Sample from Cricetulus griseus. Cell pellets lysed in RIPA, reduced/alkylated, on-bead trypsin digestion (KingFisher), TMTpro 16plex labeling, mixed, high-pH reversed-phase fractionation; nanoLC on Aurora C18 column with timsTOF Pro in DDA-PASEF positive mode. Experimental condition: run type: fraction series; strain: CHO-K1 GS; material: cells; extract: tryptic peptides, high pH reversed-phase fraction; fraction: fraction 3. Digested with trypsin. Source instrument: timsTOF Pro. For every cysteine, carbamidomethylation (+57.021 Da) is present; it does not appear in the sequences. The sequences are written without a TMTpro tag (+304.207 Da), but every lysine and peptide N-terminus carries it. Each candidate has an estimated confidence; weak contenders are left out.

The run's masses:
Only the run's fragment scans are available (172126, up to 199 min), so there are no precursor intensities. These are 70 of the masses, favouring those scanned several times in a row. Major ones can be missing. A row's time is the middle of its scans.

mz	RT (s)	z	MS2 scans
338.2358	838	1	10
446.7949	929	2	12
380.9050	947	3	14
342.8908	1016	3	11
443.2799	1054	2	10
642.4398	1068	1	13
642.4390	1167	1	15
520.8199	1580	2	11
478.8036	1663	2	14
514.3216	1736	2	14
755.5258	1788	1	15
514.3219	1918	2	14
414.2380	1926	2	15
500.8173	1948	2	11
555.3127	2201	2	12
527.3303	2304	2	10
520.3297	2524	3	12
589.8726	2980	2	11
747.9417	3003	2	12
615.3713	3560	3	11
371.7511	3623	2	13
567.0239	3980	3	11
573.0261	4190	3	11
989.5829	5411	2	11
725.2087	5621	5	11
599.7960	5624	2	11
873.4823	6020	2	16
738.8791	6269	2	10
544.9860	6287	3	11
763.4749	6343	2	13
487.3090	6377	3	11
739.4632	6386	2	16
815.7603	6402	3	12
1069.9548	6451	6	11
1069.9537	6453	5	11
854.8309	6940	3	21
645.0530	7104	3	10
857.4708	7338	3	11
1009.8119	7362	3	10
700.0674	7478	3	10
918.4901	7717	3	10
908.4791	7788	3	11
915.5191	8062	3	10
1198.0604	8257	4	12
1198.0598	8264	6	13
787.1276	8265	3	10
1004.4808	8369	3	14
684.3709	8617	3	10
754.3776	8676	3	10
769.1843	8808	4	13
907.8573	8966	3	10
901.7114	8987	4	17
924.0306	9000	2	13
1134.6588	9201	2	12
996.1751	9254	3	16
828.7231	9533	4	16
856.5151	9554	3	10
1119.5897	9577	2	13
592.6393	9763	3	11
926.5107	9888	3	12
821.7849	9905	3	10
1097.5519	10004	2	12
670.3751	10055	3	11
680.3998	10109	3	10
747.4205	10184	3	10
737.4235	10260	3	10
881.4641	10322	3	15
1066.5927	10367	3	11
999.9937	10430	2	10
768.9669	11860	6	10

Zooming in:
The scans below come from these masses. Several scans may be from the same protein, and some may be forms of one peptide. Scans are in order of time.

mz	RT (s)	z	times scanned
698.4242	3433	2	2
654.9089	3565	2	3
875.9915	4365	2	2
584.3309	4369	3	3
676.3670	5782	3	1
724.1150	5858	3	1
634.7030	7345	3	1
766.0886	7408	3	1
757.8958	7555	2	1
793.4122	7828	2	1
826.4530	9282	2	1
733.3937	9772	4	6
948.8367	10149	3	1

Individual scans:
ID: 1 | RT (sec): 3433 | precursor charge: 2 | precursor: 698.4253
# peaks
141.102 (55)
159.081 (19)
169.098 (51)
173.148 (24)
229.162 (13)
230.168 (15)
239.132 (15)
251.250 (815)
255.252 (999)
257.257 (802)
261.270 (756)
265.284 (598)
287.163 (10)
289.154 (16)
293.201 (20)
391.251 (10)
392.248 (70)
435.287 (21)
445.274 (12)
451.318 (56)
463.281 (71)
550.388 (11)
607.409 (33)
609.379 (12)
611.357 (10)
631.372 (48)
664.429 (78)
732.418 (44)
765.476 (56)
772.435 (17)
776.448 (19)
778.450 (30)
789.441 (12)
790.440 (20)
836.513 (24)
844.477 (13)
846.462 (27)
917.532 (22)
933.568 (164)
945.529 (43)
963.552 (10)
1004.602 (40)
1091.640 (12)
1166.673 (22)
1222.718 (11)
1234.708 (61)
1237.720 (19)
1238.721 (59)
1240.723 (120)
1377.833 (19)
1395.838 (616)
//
Putative peptide: SAPATGGVK, fairly confident
Source protein: Histone H3 (I79_004539, G3H2T7)
Fragment matches:
precursor: 1395.838
y7: 933.568
y4: 664.429
b2: 463.281
b1: 392.248
y1: 451.318
y5: 765.476
b4: 631.372
b5: 732.418
b8: 945.529
y8: 1004.602
y3: 607.409
b7: 846.462
y6: 836.513
a8: 917.532
a2: 435.287
b2-H2O: 445.274
b6: 789.441
y2: 550.388

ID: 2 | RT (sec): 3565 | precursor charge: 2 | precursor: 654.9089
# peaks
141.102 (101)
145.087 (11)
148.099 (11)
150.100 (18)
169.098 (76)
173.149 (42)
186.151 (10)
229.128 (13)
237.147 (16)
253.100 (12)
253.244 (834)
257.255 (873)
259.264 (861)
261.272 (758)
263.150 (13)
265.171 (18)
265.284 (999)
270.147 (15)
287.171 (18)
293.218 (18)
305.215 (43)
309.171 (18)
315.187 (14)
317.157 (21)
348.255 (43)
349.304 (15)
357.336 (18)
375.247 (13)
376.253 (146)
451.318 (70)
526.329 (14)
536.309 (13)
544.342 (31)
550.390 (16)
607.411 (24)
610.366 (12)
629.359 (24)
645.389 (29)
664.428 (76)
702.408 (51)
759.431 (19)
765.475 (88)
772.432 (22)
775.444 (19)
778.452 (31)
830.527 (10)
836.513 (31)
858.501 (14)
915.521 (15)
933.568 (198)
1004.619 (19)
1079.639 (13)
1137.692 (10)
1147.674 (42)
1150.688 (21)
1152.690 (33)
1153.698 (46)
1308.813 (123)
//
Compared with scan 1, this peptide measures about 87.03 Da lighter. Recurring here: that scan's y1, y2, y3, y4, y5, y6 and y7. Moved by the same mass: that scan's b2 to 376.253 (b1 here), b4 to 544.342 (b3 here), b5 to 645.389 (b4 here), b6 to 702.408 (b5 here), b7 to 759.431 (b6 here).
Putative peptide: APATGGVK, fairly confident
Source protein: Histone H3 (I79_004539, G3H2T7)
Fragment matches:
y7: 933.568
b1: 376.253
precursor: 1308.813
y5: 765.475
y4: 664.428
y1: 451.318
b5: 702.408
intact tag: 305.215
a1: 348.255
y6: 836.513
b3: 544.342
b4: 645.389
y3: 607.411
b6: 759.431
y2: 550.390
b3-H2O: 526.329
b7: 858.501

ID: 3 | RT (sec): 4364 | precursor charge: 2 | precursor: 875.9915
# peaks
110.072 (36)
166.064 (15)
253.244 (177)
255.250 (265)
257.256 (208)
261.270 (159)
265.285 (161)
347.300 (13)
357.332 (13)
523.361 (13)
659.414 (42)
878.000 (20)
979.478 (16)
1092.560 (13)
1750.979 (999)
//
Putative peptide: DTNLCAIHAK, tentative / DTNLCALHAK, doubtful
Source protein: Histone H3 (I79_004539, G3H2T7), if the peptide is right
Fragment matches under the best match:
precursor: 1750.979
y3: 659.414
immonium H: 110.072
b6: 979.478
b7: 1092.560

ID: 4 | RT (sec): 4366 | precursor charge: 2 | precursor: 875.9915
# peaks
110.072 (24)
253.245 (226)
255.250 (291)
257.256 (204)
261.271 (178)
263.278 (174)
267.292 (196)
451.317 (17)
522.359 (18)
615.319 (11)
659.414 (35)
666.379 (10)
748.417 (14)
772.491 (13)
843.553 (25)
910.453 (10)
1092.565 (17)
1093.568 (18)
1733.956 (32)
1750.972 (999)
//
Putative peptide: DTNLCAIHAK, leaning / DTNLCALHAK, doubtful
Source protein: Histone H3 (I79_004539, G3H2T7)
Fragment matches under the best match:
precursor: 1750.972
y3: 659.414
y5: 843.553
immonium H: 110.072
b7 iso1: 1093.568
y2: 522.359
b7: 1092.565
y1: 451.317
b4: 748.417
y4: 772.491
b8++: 615.319
y9++: 666.379

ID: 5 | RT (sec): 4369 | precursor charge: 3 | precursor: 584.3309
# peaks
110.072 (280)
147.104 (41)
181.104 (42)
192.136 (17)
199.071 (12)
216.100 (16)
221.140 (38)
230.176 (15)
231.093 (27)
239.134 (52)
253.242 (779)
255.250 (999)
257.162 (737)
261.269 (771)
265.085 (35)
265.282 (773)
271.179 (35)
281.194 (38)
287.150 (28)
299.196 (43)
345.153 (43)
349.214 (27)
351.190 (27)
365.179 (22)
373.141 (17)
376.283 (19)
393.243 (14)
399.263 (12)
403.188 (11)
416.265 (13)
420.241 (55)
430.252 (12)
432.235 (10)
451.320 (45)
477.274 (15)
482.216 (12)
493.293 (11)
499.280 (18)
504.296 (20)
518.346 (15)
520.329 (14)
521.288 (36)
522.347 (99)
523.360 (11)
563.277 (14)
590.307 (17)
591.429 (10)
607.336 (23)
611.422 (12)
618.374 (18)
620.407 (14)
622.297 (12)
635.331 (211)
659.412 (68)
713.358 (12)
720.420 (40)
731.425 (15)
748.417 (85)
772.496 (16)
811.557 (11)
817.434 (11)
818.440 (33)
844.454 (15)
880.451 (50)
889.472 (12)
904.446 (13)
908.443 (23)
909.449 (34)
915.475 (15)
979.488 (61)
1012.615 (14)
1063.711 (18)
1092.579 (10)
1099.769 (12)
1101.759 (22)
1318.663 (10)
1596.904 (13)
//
Putative peptide: DTNLCAIHAK, leaning / DTNLCALHAK, doubtful
Source protein: Histone H3 (I79_004539, G3H2T7)
Fragment matches under the best match:
immonium H: 110.072
b3: 635.331
y2: 522.347
b4: 748.417
y3: 659.412
b6: 979.488
b1: 420.241
a5: 880.451
y1: 451.320
a4: 720.420
b2: 521.288
b5: 908.443
a3: 607.336
y4: 772.496
a2: 493.293
b7: 1092.579

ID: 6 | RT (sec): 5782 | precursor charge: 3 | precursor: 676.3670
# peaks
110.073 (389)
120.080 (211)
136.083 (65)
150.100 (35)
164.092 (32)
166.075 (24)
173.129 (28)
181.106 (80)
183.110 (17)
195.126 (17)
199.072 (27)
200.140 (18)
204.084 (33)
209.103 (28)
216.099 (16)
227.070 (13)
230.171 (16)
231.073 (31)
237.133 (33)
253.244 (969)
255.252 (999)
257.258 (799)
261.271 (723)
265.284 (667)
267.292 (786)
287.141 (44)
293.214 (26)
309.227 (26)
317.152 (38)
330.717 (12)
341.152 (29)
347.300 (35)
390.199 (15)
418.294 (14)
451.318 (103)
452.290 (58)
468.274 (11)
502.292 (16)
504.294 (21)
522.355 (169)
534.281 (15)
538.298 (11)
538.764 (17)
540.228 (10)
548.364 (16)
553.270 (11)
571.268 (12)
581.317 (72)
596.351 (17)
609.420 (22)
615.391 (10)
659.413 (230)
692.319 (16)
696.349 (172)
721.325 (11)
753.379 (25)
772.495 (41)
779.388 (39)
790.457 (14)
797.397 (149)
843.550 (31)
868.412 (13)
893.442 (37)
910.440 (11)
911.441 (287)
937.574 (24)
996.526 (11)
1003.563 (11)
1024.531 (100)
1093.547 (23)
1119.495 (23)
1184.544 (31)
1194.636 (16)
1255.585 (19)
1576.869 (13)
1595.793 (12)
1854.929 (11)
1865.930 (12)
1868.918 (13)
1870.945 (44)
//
Putative peptide: FEDTNLCAIHAK, leaning / FEDTNLCALHAK, doubtful
Source protein: Histone H3 (I79_004539, G3H2T7)
Fragment matches under the best match:
immonium H: 110.073
b5: 911.441
y3: 659.413
immonium F: 120.080
b3: 696.349
y2: 522.355
b4: 797.397
y1: 451.318
b6: 1024.531
b2: 581.317
b1: 452.290
y4: 772.495
b4-H2O: 779.388
b5-H2O: 893.442
b7: 1184.544
y5: 843.550
b10++: 753.379
b8: 1255.585
y6++: 502.292
y6: 1003.563
a6: 996.526

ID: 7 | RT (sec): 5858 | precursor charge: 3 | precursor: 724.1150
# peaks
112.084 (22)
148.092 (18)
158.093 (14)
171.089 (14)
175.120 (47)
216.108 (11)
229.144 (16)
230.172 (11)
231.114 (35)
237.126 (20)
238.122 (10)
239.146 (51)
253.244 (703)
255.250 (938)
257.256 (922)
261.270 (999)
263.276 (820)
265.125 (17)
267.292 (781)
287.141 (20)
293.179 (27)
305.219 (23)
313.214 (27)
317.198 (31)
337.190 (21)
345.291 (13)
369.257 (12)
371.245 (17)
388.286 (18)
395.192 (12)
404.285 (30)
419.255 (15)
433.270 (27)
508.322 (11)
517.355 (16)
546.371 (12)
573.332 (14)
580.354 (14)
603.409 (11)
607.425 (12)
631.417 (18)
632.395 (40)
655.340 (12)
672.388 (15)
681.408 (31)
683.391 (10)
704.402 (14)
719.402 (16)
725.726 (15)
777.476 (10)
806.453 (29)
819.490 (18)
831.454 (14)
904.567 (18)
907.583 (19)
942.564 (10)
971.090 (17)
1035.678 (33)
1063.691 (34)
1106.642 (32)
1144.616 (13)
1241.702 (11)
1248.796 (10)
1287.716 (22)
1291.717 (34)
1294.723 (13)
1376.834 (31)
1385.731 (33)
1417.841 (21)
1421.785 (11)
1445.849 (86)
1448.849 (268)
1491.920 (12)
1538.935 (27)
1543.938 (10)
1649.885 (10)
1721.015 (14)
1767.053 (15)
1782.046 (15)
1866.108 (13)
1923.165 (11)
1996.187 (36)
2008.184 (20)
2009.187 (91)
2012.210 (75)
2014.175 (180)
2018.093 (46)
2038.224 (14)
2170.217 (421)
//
Putative peptide: VLDKPSQLTEK, fairly confident
Source protein: Periphilin-1 isoform X10 (Pphln1, A0A9J7F9B7)
Fragment matches:
b3: 632.395
y7: 1106.642
y3: 681.408
b7: 1376.834
b1: 404.285
y8: 1538.935
y10: 1767.053
y2: 580.354
b6: 1248.796
y4-NH3: 777.476

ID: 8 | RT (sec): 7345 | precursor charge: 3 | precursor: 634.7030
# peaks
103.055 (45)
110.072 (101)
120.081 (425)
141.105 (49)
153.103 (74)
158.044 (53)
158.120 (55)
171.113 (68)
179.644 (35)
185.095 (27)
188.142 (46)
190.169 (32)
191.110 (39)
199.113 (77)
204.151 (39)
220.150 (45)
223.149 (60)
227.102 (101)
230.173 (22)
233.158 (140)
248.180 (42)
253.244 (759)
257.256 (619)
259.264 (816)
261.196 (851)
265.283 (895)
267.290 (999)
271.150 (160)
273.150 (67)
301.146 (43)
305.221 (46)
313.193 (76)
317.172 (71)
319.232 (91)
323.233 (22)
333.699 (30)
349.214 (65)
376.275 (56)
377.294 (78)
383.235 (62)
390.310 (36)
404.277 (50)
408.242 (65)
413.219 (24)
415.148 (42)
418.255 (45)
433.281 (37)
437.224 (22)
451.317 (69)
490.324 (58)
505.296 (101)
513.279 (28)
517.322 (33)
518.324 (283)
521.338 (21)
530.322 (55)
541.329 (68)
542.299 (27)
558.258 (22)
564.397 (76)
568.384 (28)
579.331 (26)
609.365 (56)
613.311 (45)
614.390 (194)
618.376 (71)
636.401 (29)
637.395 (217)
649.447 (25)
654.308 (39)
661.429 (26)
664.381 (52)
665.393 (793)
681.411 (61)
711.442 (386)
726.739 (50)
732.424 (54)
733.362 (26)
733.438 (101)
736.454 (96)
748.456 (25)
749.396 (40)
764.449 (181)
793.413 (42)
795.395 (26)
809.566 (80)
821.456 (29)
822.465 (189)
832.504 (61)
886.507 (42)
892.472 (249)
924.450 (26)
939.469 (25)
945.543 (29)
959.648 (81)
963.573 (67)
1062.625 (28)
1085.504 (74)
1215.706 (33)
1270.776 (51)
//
Putative peptide: VNFVAGAVEPYK, confident
Source protein: V-type proton ATPase subunit a (Tcirg1, G3I3X8)
Fragment matches:
b3: 665.393
immonium F: 120.081
y3: 711.442
b2: 518.324
a3: 637.395
y2: 614.390
y4-H2O: 822.465
b4: 764.449
y1: 451.317
b7: 963.573
a2: 490.324
b1: 404.277
b7-H2O: 945.543
b8: 1062.625

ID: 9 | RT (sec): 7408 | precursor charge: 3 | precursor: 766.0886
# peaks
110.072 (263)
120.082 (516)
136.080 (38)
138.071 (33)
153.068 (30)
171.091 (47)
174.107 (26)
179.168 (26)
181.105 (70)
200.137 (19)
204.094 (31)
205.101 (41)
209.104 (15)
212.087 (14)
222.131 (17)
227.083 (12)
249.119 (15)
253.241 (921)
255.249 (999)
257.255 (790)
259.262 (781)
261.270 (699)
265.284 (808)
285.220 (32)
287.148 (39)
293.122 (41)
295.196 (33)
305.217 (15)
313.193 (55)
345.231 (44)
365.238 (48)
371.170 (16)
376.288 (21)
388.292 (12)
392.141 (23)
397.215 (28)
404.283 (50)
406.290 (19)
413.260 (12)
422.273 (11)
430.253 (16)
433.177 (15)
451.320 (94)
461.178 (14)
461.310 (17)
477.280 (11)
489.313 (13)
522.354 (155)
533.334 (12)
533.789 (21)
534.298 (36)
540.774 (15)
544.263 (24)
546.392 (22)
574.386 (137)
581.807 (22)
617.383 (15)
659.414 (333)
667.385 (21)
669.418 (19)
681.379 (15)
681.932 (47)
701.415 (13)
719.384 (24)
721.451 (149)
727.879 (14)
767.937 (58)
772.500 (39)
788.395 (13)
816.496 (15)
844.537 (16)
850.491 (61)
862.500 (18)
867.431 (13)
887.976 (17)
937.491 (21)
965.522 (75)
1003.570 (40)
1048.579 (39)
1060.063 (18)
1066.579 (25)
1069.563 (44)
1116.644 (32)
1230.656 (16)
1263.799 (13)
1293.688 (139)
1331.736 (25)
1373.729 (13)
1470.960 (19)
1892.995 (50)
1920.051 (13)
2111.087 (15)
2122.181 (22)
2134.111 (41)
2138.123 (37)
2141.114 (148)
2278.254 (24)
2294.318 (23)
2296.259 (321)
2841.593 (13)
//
Putative peptide: VGLFEDTNLCAIHAK, leaning / VGLFEDTNLCALHAK, doubtful
Source protein: Histone H3 (I79_004539, G3H2T7)
Fragment matches under the best match:
immonium F: 120.082
y3: 659.414
precursor: 2296.259
immonium H: 110.072
y2: 522.354
b4: 721.451
b9: 1293.688
b3: 574.386
y1: 451.320
b6: 965.522
b5: 850.491
b1: 404.283
y14: 1892.995
y6: 1003.570
b7-H2O: 1048.579
y4: 772.500
y7: 1116.644
b7: 1066.579
y9: 1331.736
FED internal: 392.141
a3: 546.392
a1: 376.288
b2: 461.310
b13++: 887.976
y11++: 788.395
y5++: 422.273

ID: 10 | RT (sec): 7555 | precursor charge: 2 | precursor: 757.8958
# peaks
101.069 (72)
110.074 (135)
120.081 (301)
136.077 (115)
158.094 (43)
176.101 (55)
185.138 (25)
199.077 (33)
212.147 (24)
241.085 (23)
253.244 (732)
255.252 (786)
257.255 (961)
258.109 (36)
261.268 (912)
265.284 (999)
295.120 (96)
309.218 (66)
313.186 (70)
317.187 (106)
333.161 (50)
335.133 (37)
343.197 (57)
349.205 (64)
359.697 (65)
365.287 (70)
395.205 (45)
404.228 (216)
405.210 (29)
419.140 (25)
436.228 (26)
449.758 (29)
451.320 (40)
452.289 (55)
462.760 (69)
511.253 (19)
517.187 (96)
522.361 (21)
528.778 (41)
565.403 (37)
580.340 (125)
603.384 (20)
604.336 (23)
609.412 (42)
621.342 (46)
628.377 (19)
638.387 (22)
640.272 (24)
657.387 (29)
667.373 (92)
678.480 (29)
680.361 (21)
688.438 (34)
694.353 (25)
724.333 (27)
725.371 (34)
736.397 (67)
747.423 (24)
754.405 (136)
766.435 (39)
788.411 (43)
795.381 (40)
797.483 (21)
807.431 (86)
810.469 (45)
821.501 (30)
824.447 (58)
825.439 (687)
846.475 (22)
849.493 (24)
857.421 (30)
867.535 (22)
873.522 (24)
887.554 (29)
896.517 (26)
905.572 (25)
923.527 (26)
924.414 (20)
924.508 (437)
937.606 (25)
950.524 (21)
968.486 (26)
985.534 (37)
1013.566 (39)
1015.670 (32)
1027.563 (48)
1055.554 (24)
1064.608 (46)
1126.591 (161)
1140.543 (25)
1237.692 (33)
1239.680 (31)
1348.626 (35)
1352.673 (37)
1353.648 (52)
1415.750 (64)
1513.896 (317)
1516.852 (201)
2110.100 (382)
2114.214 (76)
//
Putative peptide: FQSSAVMALQE, confident
Source protein: Histone H3 (I79_004539, G3H2T7)
Fragment matches:
b5: 825.439
b6: 924.508
immonium F: 120.081
b8: 1126.591
b4: 754.405
b2: 580.340
b3: 667.373
b5-H2O: 807.431
ALQ internal: 313.186
b4-H2O: 736.397
b1: 452.289
a7: 1027.563
y2-H2O: 258.109
b9: 1239.680
a6: 896.517
b7: 1055.554

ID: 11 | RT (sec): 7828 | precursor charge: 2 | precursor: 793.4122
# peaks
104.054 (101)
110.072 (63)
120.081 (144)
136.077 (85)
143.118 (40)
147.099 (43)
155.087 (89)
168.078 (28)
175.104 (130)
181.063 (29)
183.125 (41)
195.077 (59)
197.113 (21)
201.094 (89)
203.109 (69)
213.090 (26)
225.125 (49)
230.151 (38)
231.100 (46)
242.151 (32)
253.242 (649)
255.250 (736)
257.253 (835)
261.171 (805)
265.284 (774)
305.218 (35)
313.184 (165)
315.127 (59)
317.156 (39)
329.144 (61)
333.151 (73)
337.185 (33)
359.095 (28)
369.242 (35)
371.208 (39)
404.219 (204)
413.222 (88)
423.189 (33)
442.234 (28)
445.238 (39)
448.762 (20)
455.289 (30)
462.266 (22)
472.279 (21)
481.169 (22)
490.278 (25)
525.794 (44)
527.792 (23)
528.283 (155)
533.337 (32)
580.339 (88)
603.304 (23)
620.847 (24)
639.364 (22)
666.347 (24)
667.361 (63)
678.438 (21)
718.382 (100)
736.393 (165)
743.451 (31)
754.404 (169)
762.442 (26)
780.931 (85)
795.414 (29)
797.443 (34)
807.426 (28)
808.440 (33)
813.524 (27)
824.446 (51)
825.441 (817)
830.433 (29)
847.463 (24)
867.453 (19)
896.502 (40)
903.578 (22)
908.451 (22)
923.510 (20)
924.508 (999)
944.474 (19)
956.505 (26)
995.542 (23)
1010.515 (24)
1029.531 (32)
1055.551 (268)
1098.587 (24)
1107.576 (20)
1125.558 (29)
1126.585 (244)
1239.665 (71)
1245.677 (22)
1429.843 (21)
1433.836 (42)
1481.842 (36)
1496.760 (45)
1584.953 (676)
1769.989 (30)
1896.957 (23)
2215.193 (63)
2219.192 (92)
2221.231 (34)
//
Relative to scan 10, this peptide measures about 71.03 Da heavier. Shared peaks include scan 10's b2, b4, b5, b6, b7, b8 and b9.
Putative peptide: FQSSAVMALQEA, confident
Source protein: Histone H3 (I79_004539, G3H2T7)
Fragment matches:
b6: 924.508
b5: 825.441
b7: 1055.551
b8: 1126.585
b4: 754.404
b4-H2O: 736.393
ALQ internal: 313.184
immonium F: 120.081
immonium M: 104.054
b2: 580.339
b9: 1239.665
y3-H2O: 329.144
b11: 1496.760
a5: 797.443
b5-H2O: 807.426
a8: 1098.587

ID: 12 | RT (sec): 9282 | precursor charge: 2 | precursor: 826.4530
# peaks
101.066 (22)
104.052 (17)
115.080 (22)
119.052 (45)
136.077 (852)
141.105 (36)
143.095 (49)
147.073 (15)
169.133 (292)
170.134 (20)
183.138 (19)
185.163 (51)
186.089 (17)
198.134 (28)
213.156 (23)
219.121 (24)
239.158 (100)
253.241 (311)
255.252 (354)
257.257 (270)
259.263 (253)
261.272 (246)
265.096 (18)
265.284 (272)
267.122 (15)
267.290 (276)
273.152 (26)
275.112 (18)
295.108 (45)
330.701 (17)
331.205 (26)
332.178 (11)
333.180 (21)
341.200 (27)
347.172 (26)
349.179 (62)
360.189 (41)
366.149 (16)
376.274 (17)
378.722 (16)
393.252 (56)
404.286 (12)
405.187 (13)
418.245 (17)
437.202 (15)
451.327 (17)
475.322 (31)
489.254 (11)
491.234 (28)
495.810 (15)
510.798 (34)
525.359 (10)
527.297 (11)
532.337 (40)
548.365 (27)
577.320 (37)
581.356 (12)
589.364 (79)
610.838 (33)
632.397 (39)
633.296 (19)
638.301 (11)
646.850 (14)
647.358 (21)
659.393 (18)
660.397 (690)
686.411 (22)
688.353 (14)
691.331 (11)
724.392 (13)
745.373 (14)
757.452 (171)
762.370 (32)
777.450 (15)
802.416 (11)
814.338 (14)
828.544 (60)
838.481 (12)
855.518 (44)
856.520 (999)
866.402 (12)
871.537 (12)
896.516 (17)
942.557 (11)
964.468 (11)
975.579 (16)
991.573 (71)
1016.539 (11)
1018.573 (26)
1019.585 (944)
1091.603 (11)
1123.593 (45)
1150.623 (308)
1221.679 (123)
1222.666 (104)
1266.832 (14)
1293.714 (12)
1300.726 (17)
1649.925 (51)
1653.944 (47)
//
Putative peptide: VGAGAPVYMAAVLE, confident
Source protein: Histone H3 (I79_004539, G3H2T7)
Fragment matches:
b7: 856.520
b8: 1019.585
immonium Y: 136.077
b5: 660.397
b9: 1150.623
b6: 757.452
b10: 1221.679
b4: 589.364
PVY internal: 360.189
b3: 532.337
PVYM internal: 491.234
immonium M: 104.052
GAG internal: 186.089
YMA internal: 366.149
b1: 404.286

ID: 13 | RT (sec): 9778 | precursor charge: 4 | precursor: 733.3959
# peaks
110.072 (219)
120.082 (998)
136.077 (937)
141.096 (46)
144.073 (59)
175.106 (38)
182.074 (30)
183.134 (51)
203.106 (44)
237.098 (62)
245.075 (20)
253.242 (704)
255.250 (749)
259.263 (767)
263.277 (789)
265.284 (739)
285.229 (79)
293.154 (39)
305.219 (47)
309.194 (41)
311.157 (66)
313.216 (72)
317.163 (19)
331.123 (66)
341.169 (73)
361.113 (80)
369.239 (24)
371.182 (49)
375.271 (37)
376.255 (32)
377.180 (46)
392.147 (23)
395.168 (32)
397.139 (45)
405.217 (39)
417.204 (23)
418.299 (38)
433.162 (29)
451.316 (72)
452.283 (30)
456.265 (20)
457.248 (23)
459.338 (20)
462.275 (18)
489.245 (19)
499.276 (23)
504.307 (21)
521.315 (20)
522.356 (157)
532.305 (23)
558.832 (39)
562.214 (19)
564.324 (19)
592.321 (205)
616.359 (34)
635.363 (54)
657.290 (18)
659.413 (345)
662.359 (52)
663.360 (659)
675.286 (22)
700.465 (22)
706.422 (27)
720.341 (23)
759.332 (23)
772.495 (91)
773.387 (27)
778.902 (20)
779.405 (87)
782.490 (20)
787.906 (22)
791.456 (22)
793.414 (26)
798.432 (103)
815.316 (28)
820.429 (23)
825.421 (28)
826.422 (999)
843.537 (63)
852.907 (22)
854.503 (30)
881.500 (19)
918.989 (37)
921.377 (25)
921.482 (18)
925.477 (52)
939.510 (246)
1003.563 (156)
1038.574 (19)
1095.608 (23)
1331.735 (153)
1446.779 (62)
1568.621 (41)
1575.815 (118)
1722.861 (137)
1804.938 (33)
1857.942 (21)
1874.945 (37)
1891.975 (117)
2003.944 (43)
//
Putative peptide: ASEAYLVGLFEDTNLCAIHAK, leaning / ASEAYLVGLFEDTNLCALHAK, doubtful
Source protein: Histone H3 (I79_004539, G3H2T7)
Fragment matches under the best match:
b5: 826.422
immonium F: 120.082
immonium Y: 136.077
b4: 663.360
y3: 659.413
b6: 939.510
immonium H: 110.072
b3: 592.321
y2: 522.356
y6: 1003.563
y9: 1331.735
y12: 1722.861
y11: 1575.815
a5: 798.432
y4: 772.495
y11-H2O++: 779.405
y1: 451.316
DTN internal: 331.123
y5: 843.537
y10: 1446.779
a4: 635.363
y7++: 558.832
y14-H2O: 1874.945
b1: 376.255
b8: 1095.608
ED internal: 245.075
a3: 564.324
b7: 1038.574
b6-H2O: 921.482

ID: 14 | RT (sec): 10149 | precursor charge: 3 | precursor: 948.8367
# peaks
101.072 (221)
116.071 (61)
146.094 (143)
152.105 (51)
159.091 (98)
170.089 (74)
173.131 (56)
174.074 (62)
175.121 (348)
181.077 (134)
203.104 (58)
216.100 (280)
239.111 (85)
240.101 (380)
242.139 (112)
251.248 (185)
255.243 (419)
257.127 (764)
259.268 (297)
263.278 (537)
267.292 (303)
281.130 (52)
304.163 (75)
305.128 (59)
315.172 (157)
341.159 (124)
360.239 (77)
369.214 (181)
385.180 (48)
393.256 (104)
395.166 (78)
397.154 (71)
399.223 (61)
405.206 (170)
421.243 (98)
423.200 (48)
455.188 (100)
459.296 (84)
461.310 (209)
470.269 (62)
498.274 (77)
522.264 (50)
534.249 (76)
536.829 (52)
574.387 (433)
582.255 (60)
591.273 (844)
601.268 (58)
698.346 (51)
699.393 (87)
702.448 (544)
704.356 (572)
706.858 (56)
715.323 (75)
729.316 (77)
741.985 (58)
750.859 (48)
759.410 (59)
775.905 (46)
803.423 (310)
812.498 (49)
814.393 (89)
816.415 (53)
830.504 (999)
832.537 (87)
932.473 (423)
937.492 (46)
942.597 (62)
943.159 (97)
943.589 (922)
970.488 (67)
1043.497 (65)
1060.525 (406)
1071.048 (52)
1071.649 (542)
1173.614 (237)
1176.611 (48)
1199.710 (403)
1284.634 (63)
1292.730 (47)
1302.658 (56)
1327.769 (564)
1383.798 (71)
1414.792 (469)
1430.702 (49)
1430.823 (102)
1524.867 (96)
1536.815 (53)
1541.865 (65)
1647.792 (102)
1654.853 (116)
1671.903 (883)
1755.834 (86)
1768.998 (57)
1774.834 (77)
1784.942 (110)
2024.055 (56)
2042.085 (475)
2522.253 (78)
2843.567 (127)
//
Putative peptide: GVLQQLQQQSQELQEVLGETER, confident
Source protein: V-type proton ATPase subunit a (Tcirg1, G3I3X8)
Fragment matches:
b5: 830.504
b6: 943.589
b12: 1671.903
y5: 591.273
QQ internal: 257.127
y6: 704.356
b9: 1327.769
b4: 702.448
b7: 1071.649
b15: 2042.085
b10: 1414.792
b3: 574.387
y8: 932.473
y9: 1060.525
b8: 1199.710
y1: 175.121
y7: 803.423
QS internal: 216.100
y10: 1173.614
immonium Q: 101.072
b2: 461.310
y3: 405.206
b12-NH3: 1654.853
precursor-NH3+++: 943.159
b11-H2O: 1524.867
y14-H2O++: 814.393
y15-H2O: 1755.834
y4: 534.249
y2: 304.163
y9-NH3: 1043.497
y11-H2O: 1284.634
EVLG internal: 399.223
b15-H2O: 2024.055
y12-H2O++: 706.858
y11: 1302.658
b5-H2O: 812.498
y12: 1430.702
y13-NH3++: 750.859
QQQ internal: 385.180

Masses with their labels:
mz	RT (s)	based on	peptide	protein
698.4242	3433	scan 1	SAPATGGVK	Histone H3 (G3H2T7)
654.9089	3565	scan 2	APATGGVK	Histone H3 (G3H2T7)
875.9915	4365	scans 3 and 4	DTNLCAIHAK (I or L uncertain)	Histone H3 (G3H2T7)
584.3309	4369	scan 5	DTNLCAIHAK (I or L uncertain)	Histone H3 (G3H2T7)
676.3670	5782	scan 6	FEDTNLCAIHAK (I or L uncertain)	Histone H3 (G3H2T7)
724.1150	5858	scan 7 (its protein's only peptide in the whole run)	VLDKPSQLTEK	Pphln1 (rests on one peptide)
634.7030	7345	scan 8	VNFVAGAVEPYK	Tcirg1
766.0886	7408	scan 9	VGLFEDTNLCAIHAK (I or L uncertain)	Histone H3 (G3H2T7)
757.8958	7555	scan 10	FQSSAVMALQE	Histone H3 (G3H2T7)
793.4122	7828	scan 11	FQSSAVMALQEA	Histone H3 (G3H2T7)
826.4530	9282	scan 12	VGAGAPVYMAAVLE	Histone H3 (G3H2T7)
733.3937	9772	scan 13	ASEAYLVGLFEDTNLCAIHAK (I or L uncertain)	Histone H3 (G3H2T7)
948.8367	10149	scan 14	GVLQQLQQQSQELQEVLGETER	Tcirg1

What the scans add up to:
- Scans 1, 2, 4, 5, 6, 9, 10, 11, 12 and 13: 9 peptides of Histone H3 (I79_004539, G3H2T7). These scans cover residues 44-57, 160-168 and 216-247 of its 267 residues. Scan 3 may belong here too.
- Scans 8 and 14: 2 peptides of V-type proton ATPase subunit a (Tcirg1, G3I3X8). These scans cover residues 168-179 and 256-277 of its 835 residues.